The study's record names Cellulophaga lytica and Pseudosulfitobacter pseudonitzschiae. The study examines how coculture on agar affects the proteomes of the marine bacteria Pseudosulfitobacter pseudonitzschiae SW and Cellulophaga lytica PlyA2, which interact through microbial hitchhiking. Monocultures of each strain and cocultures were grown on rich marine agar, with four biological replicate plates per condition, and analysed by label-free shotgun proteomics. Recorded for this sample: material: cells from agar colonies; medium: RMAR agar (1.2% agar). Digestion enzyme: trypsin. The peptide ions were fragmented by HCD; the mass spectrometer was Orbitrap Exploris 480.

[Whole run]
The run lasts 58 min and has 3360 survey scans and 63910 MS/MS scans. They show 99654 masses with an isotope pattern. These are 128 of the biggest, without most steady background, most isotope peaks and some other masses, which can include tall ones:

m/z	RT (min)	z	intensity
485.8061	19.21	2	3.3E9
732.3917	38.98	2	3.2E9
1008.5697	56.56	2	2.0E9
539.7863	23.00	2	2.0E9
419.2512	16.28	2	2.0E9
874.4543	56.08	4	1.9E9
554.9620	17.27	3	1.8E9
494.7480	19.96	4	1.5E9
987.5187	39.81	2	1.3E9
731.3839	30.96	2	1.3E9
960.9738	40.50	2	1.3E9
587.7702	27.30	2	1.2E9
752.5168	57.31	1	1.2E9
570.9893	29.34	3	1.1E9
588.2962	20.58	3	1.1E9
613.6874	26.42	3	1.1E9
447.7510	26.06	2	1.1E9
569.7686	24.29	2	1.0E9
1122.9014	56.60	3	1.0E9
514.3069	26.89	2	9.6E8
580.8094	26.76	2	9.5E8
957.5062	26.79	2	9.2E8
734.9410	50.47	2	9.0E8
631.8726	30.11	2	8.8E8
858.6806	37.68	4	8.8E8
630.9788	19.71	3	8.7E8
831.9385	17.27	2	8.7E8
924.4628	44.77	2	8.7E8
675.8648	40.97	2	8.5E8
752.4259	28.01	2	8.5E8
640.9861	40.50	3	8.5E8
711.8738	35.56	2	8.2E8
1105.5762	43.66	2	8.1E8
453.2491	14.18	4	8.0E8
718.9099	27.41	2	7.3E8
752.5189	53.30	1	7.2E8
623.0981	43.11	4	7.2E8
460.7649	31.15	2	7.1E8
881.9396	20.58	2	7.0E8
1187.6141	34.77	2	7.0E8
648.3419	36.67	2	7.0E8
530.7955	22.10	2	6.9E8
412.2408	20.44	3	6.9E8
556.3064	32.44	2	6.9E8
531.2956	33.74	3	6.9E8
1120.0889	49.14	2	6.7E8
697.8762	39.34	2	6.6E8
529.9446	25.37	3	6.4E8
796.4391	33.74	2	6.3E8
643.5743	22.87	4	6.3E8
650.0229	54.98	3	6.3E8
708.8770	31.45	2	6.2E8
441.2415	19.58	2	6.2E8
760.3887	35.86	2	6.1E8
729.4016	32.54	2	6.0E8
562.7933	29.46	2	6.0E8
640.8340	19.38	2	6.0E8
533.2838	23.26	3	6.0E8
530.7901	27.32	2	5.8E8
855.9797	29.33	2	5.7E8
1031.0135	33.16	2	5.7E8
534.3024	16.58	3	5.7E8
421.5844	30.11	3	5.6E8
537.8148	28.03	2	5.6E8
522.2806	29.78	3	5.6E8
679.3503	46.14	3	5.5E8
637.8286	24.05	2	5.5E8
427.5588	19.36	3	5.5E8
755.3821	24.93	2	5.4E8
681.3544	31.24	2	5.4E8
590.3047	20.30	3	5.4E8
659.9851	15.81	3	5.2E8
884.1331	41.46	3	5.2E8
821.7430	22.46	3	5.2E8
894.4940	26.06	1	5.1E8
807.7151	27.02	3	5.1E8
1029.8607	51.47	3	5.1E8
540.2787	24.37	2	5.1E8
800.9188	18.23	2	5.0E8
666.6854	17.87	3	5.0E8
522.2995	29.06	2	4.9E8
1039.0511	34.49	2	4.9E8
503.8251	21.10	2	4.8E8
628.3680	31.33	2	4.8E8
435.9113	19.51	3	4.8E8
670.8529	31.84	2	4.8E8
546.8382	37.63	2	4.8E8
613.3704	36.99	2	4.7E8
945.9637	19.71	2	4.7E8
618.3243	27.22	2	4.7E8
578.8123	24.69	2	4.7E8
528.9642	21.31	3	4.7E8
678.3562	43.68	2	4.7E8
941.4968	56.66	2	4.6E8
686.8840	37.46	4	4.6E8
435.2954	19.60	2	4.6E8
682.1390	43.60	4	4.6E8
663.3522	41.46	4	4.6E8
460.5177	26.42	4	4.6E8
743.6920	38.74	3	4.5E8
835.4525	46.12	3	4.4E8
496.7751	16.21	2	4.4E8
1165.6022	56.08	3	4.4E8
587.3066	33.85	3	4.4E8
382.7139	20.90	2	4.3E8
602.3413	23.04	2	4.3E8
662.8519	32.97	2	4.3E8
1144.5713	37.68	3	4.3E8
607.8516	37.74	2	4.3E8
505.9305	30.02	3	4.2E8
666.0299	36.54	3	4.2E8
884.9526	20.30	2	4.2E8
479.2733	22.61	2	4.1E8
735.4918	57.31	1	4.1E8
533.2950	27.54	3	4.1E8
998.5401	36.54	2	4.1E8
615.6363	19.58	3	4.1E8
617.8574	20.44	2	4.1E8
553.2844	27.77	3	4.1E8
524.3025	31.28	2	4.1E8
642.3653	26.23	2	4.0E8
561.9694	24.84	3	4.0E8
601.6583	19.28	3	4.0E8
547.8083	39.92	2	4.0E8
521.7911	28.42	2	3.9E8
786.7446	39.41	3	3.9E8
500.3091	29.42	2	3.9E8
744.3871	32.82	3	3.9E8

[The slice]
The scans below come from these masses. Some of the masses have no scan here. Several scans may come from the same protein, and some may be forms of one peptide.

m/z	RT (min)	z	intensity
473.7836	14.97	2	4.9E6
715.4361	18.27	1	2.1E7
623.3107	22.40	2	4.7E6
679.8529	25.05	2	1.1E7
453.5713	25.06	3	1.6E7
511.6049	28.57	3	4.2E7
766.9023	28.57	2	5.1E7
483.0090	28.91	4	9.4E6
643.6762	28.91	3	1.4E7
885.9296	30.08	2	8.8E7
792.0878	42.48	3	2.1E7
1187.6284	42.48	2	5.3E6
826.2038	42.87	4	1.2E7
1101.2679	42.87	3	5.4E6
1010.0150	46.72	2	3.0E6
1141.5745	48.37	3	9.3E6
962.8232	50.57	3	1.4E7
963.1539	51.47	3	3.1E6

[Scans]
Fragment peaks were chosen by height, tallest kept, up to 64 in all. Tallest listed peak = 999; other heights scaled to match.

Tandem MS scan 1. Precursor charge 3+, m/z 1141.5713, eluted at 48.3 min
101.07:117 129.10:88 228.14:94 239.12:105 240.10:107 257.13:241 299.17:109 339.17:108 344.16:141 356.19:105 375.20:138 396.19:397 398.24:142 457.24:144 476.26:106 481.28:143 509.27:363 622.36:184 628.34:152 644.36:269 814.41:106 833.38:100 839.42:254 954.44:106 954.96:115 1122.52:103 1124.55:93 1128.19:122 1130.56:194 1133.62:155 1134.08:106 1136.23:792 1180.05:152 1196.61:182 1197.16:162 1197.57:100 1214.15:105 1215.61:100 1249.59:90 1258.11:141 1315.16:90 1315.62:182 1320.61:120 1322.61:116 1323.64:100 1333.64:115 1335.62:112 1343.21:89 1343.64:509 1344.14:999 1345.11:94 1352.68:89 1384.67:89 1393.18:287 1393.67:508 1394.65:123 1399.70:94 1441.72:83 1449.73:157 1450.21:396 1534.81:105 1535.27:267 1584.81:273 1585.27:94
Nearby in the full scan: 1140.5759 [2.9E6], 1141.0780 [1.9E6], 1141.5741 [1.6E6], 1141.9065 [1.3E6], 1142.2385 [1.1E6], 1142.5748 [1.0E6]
Identified fragments: 839.42: y6 | 954.44: y7 | 257.13: b2 | 356.19: b3 | 129.10: y1-H2O | 1196.61: y9-H2O | 1197.57: y9-NH3 | 1333.64: y10-H2O | 239.12: b2-H2O | 240.10: b2-NH3 | 339.17: b3-NH3 | 396.19: b4-NH3 | 509.27: b5-NH3 | 622.36: b6-NH3 | 101.07: a1 | 398.24: internal QVGL
Best hit: QQVGLLVGNGVTYADAGEIWHLFDQRYNMK (confidence 0.60)
Probable co-eluting peptide: TNQIIEFLAQADDANFIGNGK (2+, m/z 1140.07): 344.16: b3 | 375.20: y4 | 457.24: b4 | 1320.61: y13

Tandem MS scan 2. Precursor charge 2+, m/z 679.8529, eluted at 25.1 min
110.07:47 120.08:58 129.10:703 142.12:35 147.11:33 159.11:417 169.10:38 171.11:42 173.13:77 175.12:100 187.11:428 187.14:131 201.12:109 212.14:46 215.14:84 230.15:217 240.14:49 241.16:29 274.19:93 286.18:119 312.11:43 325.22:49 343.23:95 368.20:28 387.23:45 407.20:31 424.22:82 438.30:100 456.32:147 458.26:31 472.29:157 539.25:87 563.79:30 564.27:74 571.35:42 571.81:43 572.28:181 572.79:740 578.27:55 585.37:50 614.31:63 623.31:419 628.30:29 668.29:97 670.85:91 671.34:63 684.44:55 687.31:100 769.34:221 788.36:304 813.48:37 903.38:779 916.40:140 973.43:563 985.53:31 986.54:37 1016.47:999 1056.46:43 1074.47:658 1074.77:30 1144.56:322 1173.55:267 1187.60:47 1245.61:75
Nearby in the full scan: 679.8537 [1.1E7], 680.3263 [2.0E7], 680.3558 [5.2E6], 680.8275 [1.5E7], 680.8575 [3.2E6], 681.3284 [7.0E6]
Identified fragments: 175.12: y1 | 572.28: y4 | 687.31: y5 | 788.36: y6 | 903.38: y7 | 1016.47: y8 | 1144.56: y9 | 572.79: y9 2+ | 1245.61: y10 | 623.31: y10 2+ | 215.14: b2 | 343.23: b3 | 456.32: b4 | 571.35: b5 | 286.18: b5 2+ | 564.27: y9-NH3 2+ | 614.31: y10-H2O 2+ | 325.22: b3-H2O | 438.30: b4-H2O | 187.14: a2 | 670.85: parent-H2O 2+ | 671.34: parent-NH3 2+ | 212.14: internal TK-H2O | 230.15: internal TK | 458.26: internal TKLD | 120.08: imm. F
Best hit: ITKLDTDYFSR (confidence 0.99)

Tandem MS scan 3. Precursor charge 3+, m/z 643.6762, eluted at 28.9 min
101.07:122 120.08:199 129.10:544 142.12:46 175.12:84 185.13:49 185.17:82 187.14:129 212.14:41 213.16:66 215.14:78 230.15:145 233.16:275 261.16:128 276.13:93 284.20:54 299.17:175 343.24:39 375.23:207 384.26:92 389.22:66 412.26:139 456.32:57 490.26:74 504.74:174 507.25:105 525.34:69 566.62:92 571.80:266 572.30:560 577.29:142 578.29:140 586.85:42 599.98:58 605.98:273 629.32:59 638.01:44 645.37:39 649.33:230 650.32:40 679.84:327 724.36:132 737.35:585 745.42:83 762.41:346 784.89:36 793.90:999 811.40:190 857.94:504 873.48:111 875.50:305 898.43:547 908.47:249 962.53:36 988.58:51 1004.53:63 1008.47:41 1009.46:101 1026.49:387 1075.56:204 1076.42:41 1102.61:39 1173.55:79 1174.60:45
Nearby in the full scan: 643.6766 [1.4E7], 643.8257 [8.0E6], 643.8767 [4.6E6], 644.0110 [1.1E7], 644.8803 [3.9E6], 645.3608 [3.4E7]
Against scan 2, the neutral mass is about 570.32 Da heavier. Recurring here: that scan's b2, b3, b4 and y1. Shifted by that mass, divided by the ion's charge: that scan's y9 2+ to 857.94 (y14 2+ here), y10 2+ to 908.47 (y15 2+ here).
Identified fragments: 175.12: y1 | 375.23: y3 | 490.26: y4 | 571.80: y9 2+ | 629.32: y10 2+ | 679.84: y11 2+ | 737.35: y12 2+ | 793.90: y13 2+ | 857.94: y14 2+ | 908.47: y15 2+ | 605.98: y15 3+ | 215.14: b2 | 343.24: b3 | 456.32: b4 | 572.30: y5-NH3 | 784.89: y13-H2O 2+ | 187.14: a2 | 212.14: internal TK-H2O | 230.15: internal TK | 120.08: imm. F
Best hit: ITKLDTDYFSRVDLSR (confidence 0.99)

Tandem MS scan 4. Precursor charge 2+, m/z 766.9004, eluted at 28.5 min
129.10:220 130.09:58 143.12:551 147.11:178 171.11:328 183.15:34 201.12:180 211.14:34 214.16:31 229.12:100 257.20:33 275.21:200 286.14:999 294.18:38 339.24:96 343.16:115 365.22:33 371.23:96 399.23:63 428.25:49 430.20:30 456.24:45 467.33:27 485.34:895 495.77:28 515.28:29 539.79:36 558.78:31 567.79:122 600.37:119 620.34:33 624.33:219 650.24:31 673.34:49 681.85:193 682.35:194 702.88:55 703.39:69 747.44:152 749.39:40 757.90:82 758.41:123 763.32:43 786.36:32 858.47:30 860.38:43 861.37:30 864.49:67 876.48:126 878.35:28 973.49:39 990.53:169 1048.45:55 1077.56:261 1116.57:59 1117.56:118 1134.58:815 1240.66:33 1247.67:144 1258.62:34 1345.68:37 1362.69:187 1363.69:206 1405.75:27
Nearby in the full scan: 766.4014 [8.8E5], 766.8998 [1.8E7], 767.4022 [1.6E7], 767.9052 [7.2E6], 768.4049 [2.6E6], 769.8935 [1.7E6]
Identified fragments: 147.11: y1 | 275.21: y2 | 485.34: y4 | 600.37: y5 | 747.44: y6 | 876.48: y7 | 990.53: y8 | 495.77: y8 2+ | 1077.56: y9 | 1134.58: y10 | 567.79: y10 2+ | 1247.67: y11 | 624.33: y11 2+ | 1362.69: y12 | 681.85: y12 2+ | 171.11: b2 | 286.14: b3 | 399.23: b4 | 456.24: b5 | 786.36: b8 | 1048.45: b10 | 129.10: y1-H2O | 130.09: y1-NH3 | 257.20: y2-H2O | 467.33: y4-H2O | 858.47: y7-H2O | 973.49: y8-NH3 | 1116.57: y10-H2O | 1117.56: y10-NH3 | 558.78: y10-H2O 2+ | 673.34: y12-NH3 2+ | 143.12: a2 | 371.23: a4 | 428.25: a5 | 183.15: internal PI-CO | 201.12: internal ID-CO | 211.14: internal PI | 229.12: internal ID | 339.24: internal PIK | 682.35: y12 2+ 13C | 1363.69: y12 13C
Best hit: GIDLGSNEFDPIKK (confidence 0.99)

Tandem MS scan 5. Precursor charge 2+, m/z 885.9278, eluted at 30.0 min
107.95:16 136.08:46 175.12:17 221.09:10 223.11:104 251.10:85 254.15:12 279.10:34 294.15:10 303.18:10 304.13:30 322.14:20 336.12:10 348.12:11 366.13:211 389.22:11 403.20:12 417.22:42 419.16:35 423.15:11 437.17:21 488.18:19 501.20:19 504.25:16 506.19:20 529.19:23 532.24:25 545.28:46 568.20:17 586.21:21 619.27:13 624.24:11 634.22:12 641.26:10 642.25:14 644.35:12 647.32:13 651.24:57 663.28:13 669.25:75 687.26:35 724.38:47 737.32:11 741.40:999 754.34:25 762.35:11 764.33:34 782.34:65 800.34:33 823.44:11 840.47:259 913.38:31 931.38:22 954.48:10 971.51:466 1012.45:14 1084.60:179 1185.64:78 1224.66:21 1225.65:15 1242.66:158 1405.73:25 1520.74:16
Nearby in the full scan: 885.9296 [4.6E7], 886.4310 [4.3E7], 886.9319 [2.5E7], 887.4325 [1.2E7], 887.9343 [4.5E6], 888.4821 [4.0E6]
Identified fragments: 175.12: y1 | 303.18: y2 | 417.22: y3 | 545.28: y4 | 644.35: y5 | 741.40: y6 | 840.47: y7 | 971.51: y8 | 1084.60: y9 | 1185.64: y10 | 1242.66: y11 | 1405.73: y12 | 1520.74: y13 | 251.10: b2 | 366.13: b3 | 529.19: b4 | 586.21: b5 | 687.26: b6 | 800.34: b7 | 931.38: b8 | 724.38: y6-NH3 | 823.44: y7-NH3 | 954.48: y8-NH3 | 348.12: b3-H2O | 568.20: b5-H2O | 669.25: b6-H2O | 782.34: b7-H2O | 913.38: b8-H2O | 1012.45: b9-H2O | 223.11: a2 | 501.20: a4 | 221.09: internal YG | 279.10: internal YD | 304.13: internal YGT-H2O | 322.14: internal YGT | 336.12: internal DYG | 403.20: internal GTIM | 437.17: internal DYGT | 136.08: imm. Y
Best hit: SYDYGTIMVPVQNQR (confidence 0.99)

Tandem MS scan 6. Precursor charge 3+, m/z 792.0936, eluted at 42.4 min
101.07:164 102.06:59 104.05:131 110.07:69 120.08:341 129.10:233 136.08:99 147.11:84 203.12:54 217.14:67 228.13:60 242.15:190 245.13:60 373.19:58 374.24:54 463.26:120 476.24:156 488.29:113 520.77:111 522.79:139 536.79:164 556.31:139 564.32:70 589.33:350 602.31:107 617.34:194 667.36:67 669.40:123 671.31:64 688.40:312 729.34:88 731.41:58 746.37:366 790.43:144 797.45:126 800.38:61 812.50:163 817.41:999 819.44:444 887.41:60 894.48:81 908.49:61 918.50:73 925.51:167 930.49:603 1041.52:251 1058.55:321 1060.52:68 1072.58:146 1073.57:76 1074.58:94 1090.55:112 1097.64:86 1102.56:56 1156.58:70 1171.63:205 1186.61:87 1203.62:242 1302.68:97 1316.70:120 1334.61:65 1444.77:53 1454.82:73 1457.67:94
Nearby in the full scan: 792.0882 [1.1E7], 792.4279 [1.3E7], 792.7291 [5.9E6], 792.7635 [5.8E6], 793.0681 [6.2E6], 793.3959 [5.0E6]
Identified fragments: 147.11: y1 | 374.24: y3 | 488.29: y4 | 617.34: y5 | 746.37: y6 | 817.41: y7 | 930.49: y8 | 1058.55: y9 | 1171.63: y10 | 1302.68: y11 | 228.13: b2 | 556.31: b5 | 669.40: b6 | 797.45: b7 | 925.51: b8 | 463.26: b8 2+ | 1072.58: b9 | 536.79: b9 2+ | 1203.62: b10 | 602.31: b10 2+ | 1316.70: b11 | 1444.77: b12 | 129.10: y1-H2O | 729.34: y6-NH3 | 800.38: y7-NH3 | 1041.52: y9-NH3 | 520.77: y9-H2O 2+ | 908.49: b8-NH3 | 1186.61: b10-NH3 | 217.14: internal ML-CO | 242.15: internal LQ | 245.13: internal ML | 373.19: internal MLQ | 101.07: imm. Q | 102.06: imm. E | 104.05: imm. M | 120.08: imm. F
Best hit: LNKAELQQFMLQIAEENNLK (confidence 0.90)

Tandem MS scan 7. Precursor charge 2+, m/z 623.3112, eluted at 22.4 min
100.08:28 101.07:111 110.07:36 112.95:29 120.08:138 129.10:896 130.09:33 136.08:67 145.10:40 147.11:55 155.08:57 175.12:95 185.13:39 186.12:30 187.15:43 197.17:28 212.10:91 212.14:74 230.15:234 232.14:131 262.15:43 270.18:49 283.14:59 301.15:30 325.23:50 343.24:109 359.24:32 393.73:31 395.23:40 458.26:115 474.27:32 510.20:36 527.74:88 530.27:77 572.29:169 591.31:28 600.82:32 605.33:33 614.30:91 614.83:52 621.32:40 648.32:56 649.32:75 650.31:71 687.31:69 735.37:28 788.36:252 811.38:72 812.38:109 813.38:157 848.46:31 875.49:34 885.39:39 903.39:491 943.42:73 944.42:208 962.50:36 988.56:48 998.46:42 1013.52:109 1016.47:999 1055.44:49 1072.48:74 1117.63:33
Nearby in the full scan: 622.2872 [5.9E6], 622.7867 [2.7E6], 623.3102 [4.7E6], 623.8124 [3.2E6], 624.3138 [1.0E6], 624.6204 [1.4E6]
Against scan 2, the neutral mass is about 113.08 Da lighter. The peaks in common include scan 2's y1, y4, y5, y6, y7 and y8. Shifted by that mass: scan 2's b3 to 230.15 (b2 here), b4 to 343.24 (b3 here), b5 to 458.26 (b4 here).
Identified fragments: 175.12: y1 | 262.15: y2 | 572.29: y4 | 687.31: y5 | 788.36: y6 | 903.39: y7 | 1016.47: y8 | 230.15: b2 | 343.24: b3 | 458.26: b4 | 885.39: y7-H2O | 998.46: y8-H2O | 212.14: b2-H2O | 325.23: b3-H2O | 527.74: b9-NH3 2+ | 614.30: parent-H2O 2+ | 120.08: imm. F | 136.08: imm. Y
Best hit: TKLDTDYFSR (confidence 0.99)

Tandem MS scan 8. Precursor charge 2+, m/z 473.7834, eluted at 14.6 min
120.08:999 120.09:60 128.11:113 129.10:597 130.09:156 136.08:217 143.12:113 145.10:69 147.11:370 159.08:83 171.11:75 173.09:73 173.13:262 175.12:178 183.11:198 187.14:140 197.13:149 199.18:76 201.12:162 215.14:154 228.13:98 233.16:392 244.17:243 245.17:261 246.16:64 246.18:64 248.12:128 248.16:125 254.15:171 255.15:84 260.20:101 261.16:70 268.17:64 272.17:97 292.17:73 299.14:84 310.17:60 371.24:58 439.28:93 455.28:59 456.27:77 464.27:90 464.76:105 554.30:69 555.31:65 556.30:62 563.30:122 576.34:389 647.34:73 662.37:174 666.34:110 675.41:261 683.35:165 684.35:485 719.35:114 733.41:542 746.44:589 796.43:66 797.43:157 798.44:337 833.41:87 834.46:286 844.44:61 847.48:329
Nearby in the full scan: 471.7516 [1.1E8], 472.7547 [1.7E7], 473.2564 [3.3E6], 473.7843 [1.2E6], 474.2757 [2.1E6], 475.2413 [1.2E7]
Identified fragments: 147.11: y1 | 248.16: y2 | 576.34: y6 | 675.41: y7 | 746.44: y8 | 847.48: y9 | 201.12: b2 | 129.10: y1-H2O | 130.09: y1-NH3 | 183.11: b2-H2O | 254.15: b3-H2O | 173.13: a2 | 244.17: a3 | 228.13: internal AVG
Best hit: VTAVGTGLTK (confidence 0.99)

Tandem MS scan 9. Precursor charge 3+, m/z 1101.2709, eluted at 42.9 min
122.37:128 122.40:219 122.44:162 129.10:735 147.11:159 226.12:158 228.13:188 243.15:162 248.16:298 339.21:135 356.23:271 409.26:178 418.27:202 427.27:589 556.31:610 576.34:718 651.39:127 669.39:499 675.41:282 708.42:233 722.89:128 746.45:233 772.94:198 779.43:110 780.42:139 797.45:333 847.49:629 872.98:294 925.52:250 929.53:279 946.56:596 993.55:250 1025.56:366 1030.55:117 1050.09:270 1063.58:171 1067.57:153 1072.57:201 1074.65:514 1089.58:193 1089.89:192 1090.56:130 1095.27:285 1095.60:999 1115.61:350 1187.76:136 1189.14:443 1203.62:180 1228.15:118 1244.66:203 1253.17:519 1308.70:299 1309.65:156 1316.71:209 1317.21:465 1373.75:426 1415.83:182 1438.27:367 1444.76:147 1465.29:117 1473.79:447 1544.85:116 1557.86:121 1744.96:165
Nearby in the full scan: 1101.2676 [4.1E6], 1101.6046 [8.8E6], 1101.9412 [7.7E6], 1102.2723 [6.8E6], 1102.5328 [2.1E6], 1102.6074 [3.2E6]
Relative to scan 6, this peptide measures about 927.53 Da heavier. Recurring here: that scan's b6, b7, b8, b9, b10, b11, b12 and y1. Shifted by that mass: scan 6's y4 to 1415.83 (y14 here), y5 to 1544.85 (y15 here), y7 to 1744.96 (y17 here).
Identified fragments: 147.11: y1 | 248.16: y2 | 418.27: y4 | 576.34: y6 | 675.41: y7 | 746.45: y8 | 847.49: y9 | 946.56: y10 | 1074.65: y11 | 651.39: y13 2+ | 1415.83: y14 | 708.42: y14 2+ | 1544.85: y15 | 772.94: y15 2+ | 1744.96: y17 | 872.98: y17 2+ | 929.53: y18 2+ | 993.55: y19 2+ | 1050.09: y20 2+ | 1115.61: y21 2+ | 1189.14: y22 2+ | 1253.17: y23 2+ | 1317.21: y24 2+ | 1373.75: y25 2+ | 1438.27: y26 2+ | 1473.79: y27 2+ | 1025.56: y28 3+ | 1063.58: y29 3+ | 228.13: b2 | 356.23: b3 | 427.27: b4 | 556.31: b5 | 669.39: b6 | 797.45: b7 | 925.52: b8 | 1072.57: b9 | 1203.62: b10 | 1316.71: b11 | 1444.76: b12 | 722.89: b12 2+ | 1557.86: b13 | 779.43: b13 2+ | 1228.15: b21 2+ | 129.10: y1-H2O | 1244.66: y23-NH3 2+ | 1308.70: y24-NH3 2+ | 1465.29: y27-NH3 2+ | 339.21: b3-NH3 | 409.26: b4-H2O | 780.42: b7-NH3 | 1095.27: parent-H2O 3+ | 1095.60: parent-NH3 3+ | 243.15: internal NK
Best hit: LNKAELQQFMLQIAEENNLKVTAVGTGLTK (confidence 0.99)

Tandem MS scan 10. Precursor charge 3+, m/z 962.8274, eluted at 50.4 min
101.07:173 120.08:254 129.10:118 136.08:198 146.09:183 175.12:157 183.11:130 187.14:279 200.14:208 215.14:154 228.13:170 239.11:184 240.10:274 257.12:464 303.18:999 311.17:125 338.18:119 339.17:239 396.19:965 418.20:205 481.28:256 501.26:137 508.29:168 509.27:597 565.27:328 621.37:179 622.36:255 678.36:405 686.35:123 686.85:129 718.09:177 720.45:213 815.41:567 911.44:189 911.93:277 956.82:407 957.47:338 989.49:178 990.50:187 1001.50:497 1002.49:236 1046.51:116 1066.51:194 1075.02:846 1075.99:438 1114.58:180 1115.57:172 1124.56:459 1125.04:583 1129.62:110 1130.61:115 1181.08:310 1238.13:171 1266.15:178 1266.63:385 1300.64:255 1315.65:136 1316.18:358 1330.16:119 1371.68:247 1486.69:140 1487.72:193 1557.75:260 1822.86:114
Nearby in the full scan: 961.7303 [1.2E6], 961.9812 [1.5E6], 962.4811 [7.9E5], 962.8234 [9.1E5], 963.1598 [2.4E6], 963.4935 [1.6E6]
Identified fragments: 175.12: y1 | 303.18: y2 | 418.20: y3 | 565.27: y4 | 678.36: y5 | 815.41: y6 | 1001.50: y7 | 501.26: y7 2+ | 1114.58: y8 | 1300.64: y10 | 1371.68: y11 | 686.35: y11 2+ | 1486.69: y12 | 1557.75: y13 | 911.44: y15 2+ | 989.49: y17 2+ | 1046.51: y18 2+ | 1075.02: y19 2+ | 1124.56: y20 2+ | 1181.08: y21 2+ | 1266.15: y23 2+ | 1315.65: y24 2+ | 257.12: b2 | 1066.51: y19-NH3 2+ | 239.11: b2-H2O | 240.10: b2-NH3 | 338.18: b3-H2O | 339.17: b3-NH3 | 396.19: b4-NH3 | 508.29: b5-H2O | 509.27: b5-NH3 | 621.37: b6-H2O | 622.36: b6-NH3 | 720.45: b7-H2O | 101.07: a1 | 956.82: parent-H2O 3+ | 200.14: internal QV-CO | 228.13: internal QV | 120.08: imm. F | 136.08: imm. Y | 686.85: y11 2+ 13C | 911.93: y15 2+ 13C
Best hit: QQVGLLVGNGVTYADAGEIWHLFDQR (confidence 0.99)

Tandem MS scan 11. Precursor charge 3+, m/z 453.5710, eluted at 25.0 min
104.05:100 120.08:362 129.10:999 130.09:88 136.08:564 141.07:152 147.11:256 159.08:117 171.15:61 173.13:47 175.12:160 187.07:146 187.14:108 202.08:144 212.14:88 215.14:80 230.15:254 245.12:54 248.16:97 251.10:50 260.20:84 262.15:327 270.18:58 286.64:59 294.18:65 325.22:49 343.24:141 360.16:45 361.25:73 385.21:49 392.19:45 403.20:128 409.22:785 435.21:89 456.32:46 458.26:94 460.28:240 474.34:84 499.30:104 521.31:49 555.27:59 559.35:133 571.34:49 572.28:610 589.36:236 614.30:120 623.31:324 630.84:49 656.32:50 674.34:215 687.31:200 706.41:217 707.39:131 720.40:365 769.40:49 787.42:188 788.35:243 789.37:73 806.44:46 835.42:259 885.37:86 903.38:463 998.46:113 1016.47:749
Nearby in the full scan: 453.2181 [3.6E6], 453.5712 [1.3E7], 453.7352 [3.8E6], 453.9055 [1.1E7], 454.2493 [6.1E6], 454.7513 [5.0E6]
The same neutral mass as scan 2, in a different charge state and at about the same time. Shared peaks include that scan's b5, y1, y4, y5, y6, y7, y8 and y10 2+.
Identified fragments: 175.12: y1 | 262.15: y2 | 409.22: y3 | 572.28: y4 | 286.64: y4 2+ | 687.31: y5 | 788.35: y6 | 903.38: y7 | 1016.47: y8 | 623.31: y10 2+ | 215.14: b2 | 343.24: b3 | 456.32: b4 | 571.34: b5 | 787.42: b7 | 245.12: y2-NH3 | 392.19: y3-NH3 | 885.37: y7-H2O | 998.46: y8-H2O | 614.30: y10-H2O 2+ | 325.22: b3-H2O | 769.40: b7-H2O | 385.21: b7-H2O 2+ | 187.14: a2 | 212.14: internal TK-H2O | 230.15: internal TK | 458.26: internal TKLD | 120.08: imm. F | 136.08: imm. Y
Best hit: ITKLDTDYFSR (confidence 0.99)

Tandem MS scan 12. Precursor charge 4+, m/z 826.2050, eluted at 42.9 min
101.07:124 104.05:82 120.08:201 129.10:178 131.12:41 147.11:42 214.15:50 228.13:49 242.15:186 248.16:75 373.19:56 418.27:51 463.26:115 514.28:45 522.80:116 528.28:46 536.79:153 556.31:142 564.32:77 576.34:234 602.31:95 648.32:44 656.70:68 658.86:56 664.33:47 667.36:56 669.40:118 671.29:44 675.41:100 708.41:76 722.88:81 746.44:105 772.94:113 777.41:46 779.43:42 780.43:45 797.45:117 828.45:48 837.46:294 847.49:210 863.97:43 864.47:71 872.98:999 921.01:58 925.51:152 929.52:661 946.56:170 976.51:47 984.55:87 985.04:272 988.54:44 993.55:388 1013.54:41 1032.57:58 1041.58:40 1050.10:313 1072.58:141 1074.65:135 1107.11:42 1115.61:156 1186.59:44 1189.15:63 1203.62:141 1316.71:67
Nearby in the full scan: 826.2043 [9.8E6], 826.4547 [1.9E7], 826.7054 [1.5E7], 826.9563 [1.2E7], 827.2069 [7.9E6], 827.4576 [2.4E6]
The same neutral mass as scan 9, at another charge and at about the same time. Recurring here: scan 9's y14 2+, y15 2+, y17 2+, y18 2+, y19 2+, y20 2+, y21 2+ and y22 2+.
Identified fragments: 147.11: y1 | 248.16: y2 | 418.27: y4 | 576.34: y6 | 675.41: y7 | 746.44: y8 | 847.49: y9 | 946.56: y10 | 1074.65: y11 | 708.41: y14 2+ | 772.94: y15 2+ | 837.46: y16 2+ | 872.98: y17 2+ | 929.52: y18 2+ | 993.55: y19 2+ | 1050.10: y20 2+ | 1115.61: y21 2+ | 1189.15: y22 2+ | 228.13: b2 | 556.31: b5 | 669.40: b6 | 797.45: b7 | 925.51: b8 | 463.26: b8 2+ | 1072.58: b9 | 536.79: b9 2+ | 1203.62: b10 | 602.31: b10 2+ | 1316.71: b11 | 658.86: b11 2+ | 722.88: b12 2+ | 779.43: b13 2+ | 129.10: y1-H2O | 828.45: y16-H2O 2+ | 863.97: y17-H2O 2+ | 864.47: y17-NH3 2+ | 921.01: y18-NH3 2+ | 984.55: y19-H2O 2+ | 985.04: y19-NH3 2+ | 1041.58: y20-NH3 2+ | 1107.11: y21-NH3 2+ | 780.43: b7-NH3 | 528.28: b9-NH3 2+ | 1186.59: b10-NH3 | 214.15: internal LQ-CO | 242.15: internal LQ | 373.19: internal MLQ | 101.07: imm. Q | 104.05: imm. M | 120.08: imm. F
Best hit: LNKAELQQFMLQIAEENNLKVTAVGTGLTK (confidence 0.99)

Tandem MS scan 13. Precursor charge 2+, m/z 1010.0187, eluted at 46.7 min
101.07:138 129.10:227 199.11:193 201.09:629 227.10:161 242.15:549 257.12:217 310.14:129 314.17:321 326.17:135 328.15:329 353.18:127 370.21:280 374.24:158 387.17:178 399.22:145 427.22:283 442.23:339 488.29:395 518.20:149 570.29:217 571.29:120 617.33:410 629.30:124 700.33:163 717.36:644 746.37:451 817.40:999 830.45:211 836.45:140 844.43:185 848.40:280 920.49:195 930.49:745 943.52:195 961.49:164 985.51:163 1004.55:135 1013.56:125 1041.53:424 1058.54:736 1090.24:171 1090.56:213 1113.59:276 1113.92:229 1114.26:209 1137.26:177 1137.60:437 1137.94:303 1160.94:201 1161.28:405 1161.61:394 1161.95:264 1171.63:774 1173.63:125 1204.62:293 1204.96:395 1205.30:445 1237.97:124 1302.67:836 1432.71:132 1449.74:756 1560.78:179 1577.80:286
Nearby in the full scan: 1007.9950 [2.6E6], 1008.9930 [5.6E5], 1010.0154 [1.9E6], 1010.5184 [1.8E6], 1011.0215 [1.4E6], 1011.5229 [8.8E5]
Compared with scan 6, the neutral mass is about 355.24 Da lighter. The peaks in common include scan 6's y4, y5, y6, y7, y8, y9, y10 and y11. Shifted by that mass: that scan's b10 to 848.40 (b7 here), b11 to 961.49 (b8 here).
Identified fragments: 374.24: y3 | 488.29: y4 | 617.33: y5 | 746.37: y6 | 817.40: y7 | 930.49: y8 | 1058.54: y9 | 1171.63: y10 | 1302.67: y11 | 1449.74: y12 | 1577.80: y13 | 201.09: b2 | 314.17: b3 | 442.23: b4 | 570.29: b5 | 717.36: b6 | 848.40: b7 | 961.49: b8 | 129.10: y1-H2O | 1041.53: y9-NH3 | 1432.71: y12-NH3 | 1560.78: y13-NH3 | 844.43: y14-H2O 2+ | 700.33: b6-NH3 | 242.15: internal LQ | 257.12: internal QQ | 370.21: internal LQQ | 101.07: imm. Q
Best hit: AELQQFMLQIAEENNLK (confidence 0.99)

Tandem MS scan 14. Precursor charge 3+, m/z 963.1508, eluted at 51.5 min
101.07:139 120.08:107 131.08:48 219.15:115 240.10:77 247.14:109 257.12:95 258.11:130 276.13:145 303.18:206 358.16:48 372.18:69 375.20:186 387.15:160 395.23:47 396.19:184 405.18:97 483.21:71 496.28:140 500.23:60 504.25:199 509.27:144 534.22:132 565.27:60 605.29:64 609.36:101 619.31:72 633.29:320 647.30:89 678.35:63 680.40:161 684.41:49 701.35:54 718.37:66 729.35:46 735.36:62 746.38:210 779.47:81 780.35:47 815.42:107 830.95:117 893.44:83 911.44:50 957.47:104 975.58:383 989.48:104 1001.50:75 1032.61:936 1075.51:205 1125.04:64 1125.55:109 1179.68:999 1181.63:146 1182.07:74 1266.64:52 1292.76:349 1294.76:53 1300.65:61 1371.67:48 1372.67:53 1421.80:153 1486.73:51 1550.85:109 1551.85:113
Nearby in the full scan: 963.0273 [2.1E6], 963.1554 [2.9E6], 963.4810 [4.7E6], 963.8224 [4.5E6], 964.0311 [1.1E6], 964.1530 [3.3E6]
Compared with scan 10, this peptide measures about 0.97 Da heavier. Shared peaks include that scan's y4, y5, y6, y7, y10, y11, y15 2+ and y17 2+. Shifted by that mass, divided by the ion's charge: that scan's y19 2+ to 1075.51, y20 2+ to 1125.04, y23 2+ to 1266.64.
Identified fragments: 303.18: y2 | 565.27: y4 | 678.35: y5 | 815.42: y6 | 1001.50: y7 | 1300.65: y10 | 1371.67: y11 | 1486.73: y12 | 911.44: y15 2+ | 989.48: y17 2+ | 1075.51: y19 2+ | 1125.04: y20 2+ | 1266.64: y23 2+ | 257.12: b2 | 735.36: y12-NH3 2+ | 240.10: b2-NH3 | 396.19: b4-NH3 | 509.27: b5-NH3 | 101.07: a1 | 957.47: parent-NH3 3+ | 258.11: internal ADA | 504.25: internal LFDQ | 120.08: imm. F | 1125.55: y20 2+ 13C | 1372.67: y11 13C
Best hit: QQVGLLVGN(deam)GVTYADAGEIWHLFDQR (confidence 0.95)

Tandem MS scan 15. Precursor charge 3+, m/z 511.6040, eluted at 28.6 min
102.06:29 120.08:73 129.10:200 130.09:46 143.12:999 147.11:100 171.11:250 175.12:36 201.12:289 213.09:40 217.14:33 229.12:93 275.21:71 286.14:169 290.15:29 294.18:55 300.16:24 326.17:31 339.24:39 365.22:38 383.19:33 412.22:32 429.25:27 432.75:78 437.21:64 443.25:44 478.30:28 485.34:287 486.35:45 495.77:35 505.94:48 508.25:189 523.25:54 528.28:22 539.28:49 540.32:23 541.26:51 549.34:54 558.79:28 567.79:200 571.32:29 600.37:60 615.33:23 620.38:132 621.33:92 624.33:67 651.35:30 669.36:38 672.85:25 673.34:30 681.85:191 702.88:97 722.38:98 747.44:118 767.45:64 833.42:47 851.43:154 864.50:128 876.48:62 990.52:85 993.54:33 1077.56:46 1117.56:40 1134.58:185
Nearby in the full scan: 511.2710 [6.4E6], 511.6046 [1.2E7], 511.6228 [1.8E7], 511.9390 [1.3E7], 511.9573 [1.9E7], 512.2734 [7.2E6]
Same neutral mass as scan 4, in a different charge state and at about the same time. Recurring here: that scan's y7, y8, y8 2+, y9, y10, y10 2+, y11 2+ and y12 2+.
Identified fragments: 147.11: y1 | 275.21: y2 | 485.34: y4 | 600.37: y5 | 747.44: y6 | 876.48: y7 | 990.52: y8 | 495.77: y8 2+ | 1077.56: y9 | 539.28: y9 2+ | 1134.58: y10 | 567.79: y10 2+ | 624.33: y11 2+ | 681.85: y12 2+ | 171.11: b2 | 286.14: b3 | 129.10: y1-H2O | 130.09: y1-NH3 | 365.22: y6-H2O 2+ | 1117.56: y10-NH3 | 558.79: y10-H2O 2+ | 615.33: y11-H2O 2+ | 672.85: y12-H2O 2+ | 673.34: y12-NH3 2+ | 143.12: a2 | 201.12: internal ID-CO | 213.09: internal DP | 229.12: internal ID | 339.24: internal PIK | 102.06: imm. E | 120.08: imm. F
Best hit: GIDLGSNEFDPIKK (confidence 0.99)
Probable co-eluting peptide: KPDAKEPFAALAFK (3+, m/z 511.62): 294.18: y2 | 412.22: b4 | 478.30: y4 | 540.32: b5 | 549.34: y5 | 620.38: y6 | 669.36: b6 | 767.45: y7 | 864.50: y8 | 993.54: y9

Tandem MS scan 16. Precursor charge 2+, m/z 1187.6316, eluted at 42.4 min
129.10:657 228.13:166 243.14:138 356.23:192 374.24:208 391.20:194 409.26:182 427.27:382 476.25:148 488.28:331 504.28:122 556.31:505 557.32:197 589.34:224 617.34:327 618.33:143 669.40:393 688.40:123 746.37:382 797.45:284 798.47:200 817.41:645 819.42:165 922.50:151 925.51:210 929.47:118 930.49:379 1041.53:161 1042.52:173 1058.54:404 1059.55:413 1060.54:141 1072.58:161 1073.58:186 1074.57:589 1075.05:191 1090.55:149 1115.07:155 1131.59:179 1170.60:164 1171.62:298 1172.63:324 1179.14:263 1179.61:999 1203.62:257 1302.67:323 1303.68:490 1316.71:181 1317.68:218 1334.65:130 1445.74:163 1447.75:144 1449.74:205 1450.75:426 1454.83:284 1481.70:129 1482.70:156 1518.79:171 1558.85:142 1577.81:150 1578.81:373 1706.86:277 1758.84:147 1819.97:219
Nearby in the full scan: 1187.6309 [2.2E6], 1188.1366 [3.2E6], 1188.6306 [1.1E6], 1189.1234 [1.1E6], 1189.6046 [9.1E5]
The same neutral mass as scan 6, at another charge and at about the same time. The peaks in common include scan 6's y3, y4, y6, y7, y8, y9, y10 and y11.
Identified fragments: 374.24: y3 | 488.28: y4 | 746.37: y6 | 817.41: y7 | 930.49: y8 | 1058.54: y9 | 1171.62: y10 | 1302.67: y11 | 1449.74: y12 | 1577.81: y13 | 228.13: b2 | 356.23: b3 | 427.27: b4 | 556.31: b5 | 669.40: b6 | 797.45: b7 | 925.51: b8 | 1072.58: b9 | 1203.62: b10 | 1316.71: b11 | 129.10: y1-H2O | 1041.53: y9-NH3 | 409.26: b4-H2O | 1059.55: y9 13C | 1172.63: y10 13C | 1303.68: y11 13C
Best hit: LNKAELQQFMLQIAEENNLK (confidence 0.99)

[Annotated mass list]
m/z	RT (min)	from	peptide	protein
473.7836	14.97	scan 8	VTAVGTGLTK	Peptidase M14 carboxypeptidase A (F0RG07)
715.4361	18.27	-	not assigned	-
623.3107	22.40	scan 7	TKLDTDYFSR	Peptidase M14 carboxypeptidase A (F0RG07)
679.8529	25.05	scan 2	ITKLDTDYFSR	Peptidase M14 carboxypeptidase A (F0RG07)
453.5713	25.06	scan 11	ITKLDTDYFSR	Peptidase M14 carboxypeptidase A (F0RG07)
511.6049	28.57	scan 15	GIDLGSNEFDPIKK	Peptidase M14 carboxypeptidase A (F0RG07)
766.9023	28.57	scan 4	GIDLGSNEFDPIKK	Peptidase M14 carboxypeptidase A (F0RG07)
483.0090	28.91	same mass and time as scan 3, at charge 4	ITKLDTDYFSRVDLSR	Peptidase M14 carboxypeptidase A (F0RG07)
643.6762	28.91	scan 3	ITKLDTDYFSRVDLSR	Peptidase M14 carboxypeptidase A (F0RG07)
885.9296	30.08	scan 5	SYDYGTIMVPVQNQR	Peptidase M14 carboxypeptidase A (F0RG07)
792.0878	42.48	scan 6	LNKAELQQFMLQIAEENNLK	Peptidase M14 carboxypeptidase A (F0RG07)
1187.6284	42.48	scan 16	LNKAELQQFMLQIAEENNLK	Peptidase M14 carboxypeptidase A (F0RG07)
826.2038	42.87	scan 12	LNKAELQQFMLQIAEENNLKVTAVGTGLTK	Peptidase M14 carboxypeptidase A (F0RG07)
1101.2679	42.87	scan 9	LNKAELQQFMLQIAEENNLKVTAVGTGLTK	Peptidase M14 carboxypeptidase A (F0RG07)
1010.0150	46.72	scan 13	AELQQFMLQIAEENNLK	Peptidase M14 carboxypeptidase A (F0RG07)
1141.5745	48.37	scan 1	QQVGLLVGNGVTYADAGEIWHLFDQRYNMK (uncertain)	Peptidase M14 carboxypeptidase A (F0RG07), if the peptide is right
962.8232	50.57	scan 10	QQVGLLVGNGVTYADAGEIWHLFDQR	Peptidase M14 carboxypeptidase A (F0RG07)
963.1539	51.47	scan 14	QQVGLLVGN(deam)GVTYADAGEIWHLFDQR	Peptidase M14 carboxypeptidase A (F0RG07)

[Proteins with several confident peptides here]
- Scans 2, 3, 4, 5, 6, 7, 8, 9, 10, 11, 12, 13, 14, 15 and 16: 10 peptides of Peptidase M14 carboxypeptidase A (Celly_0132, F0RG07). These scans cover residues 546-630 and 635-650 of its 838 residues. Scan 1 may belong here too.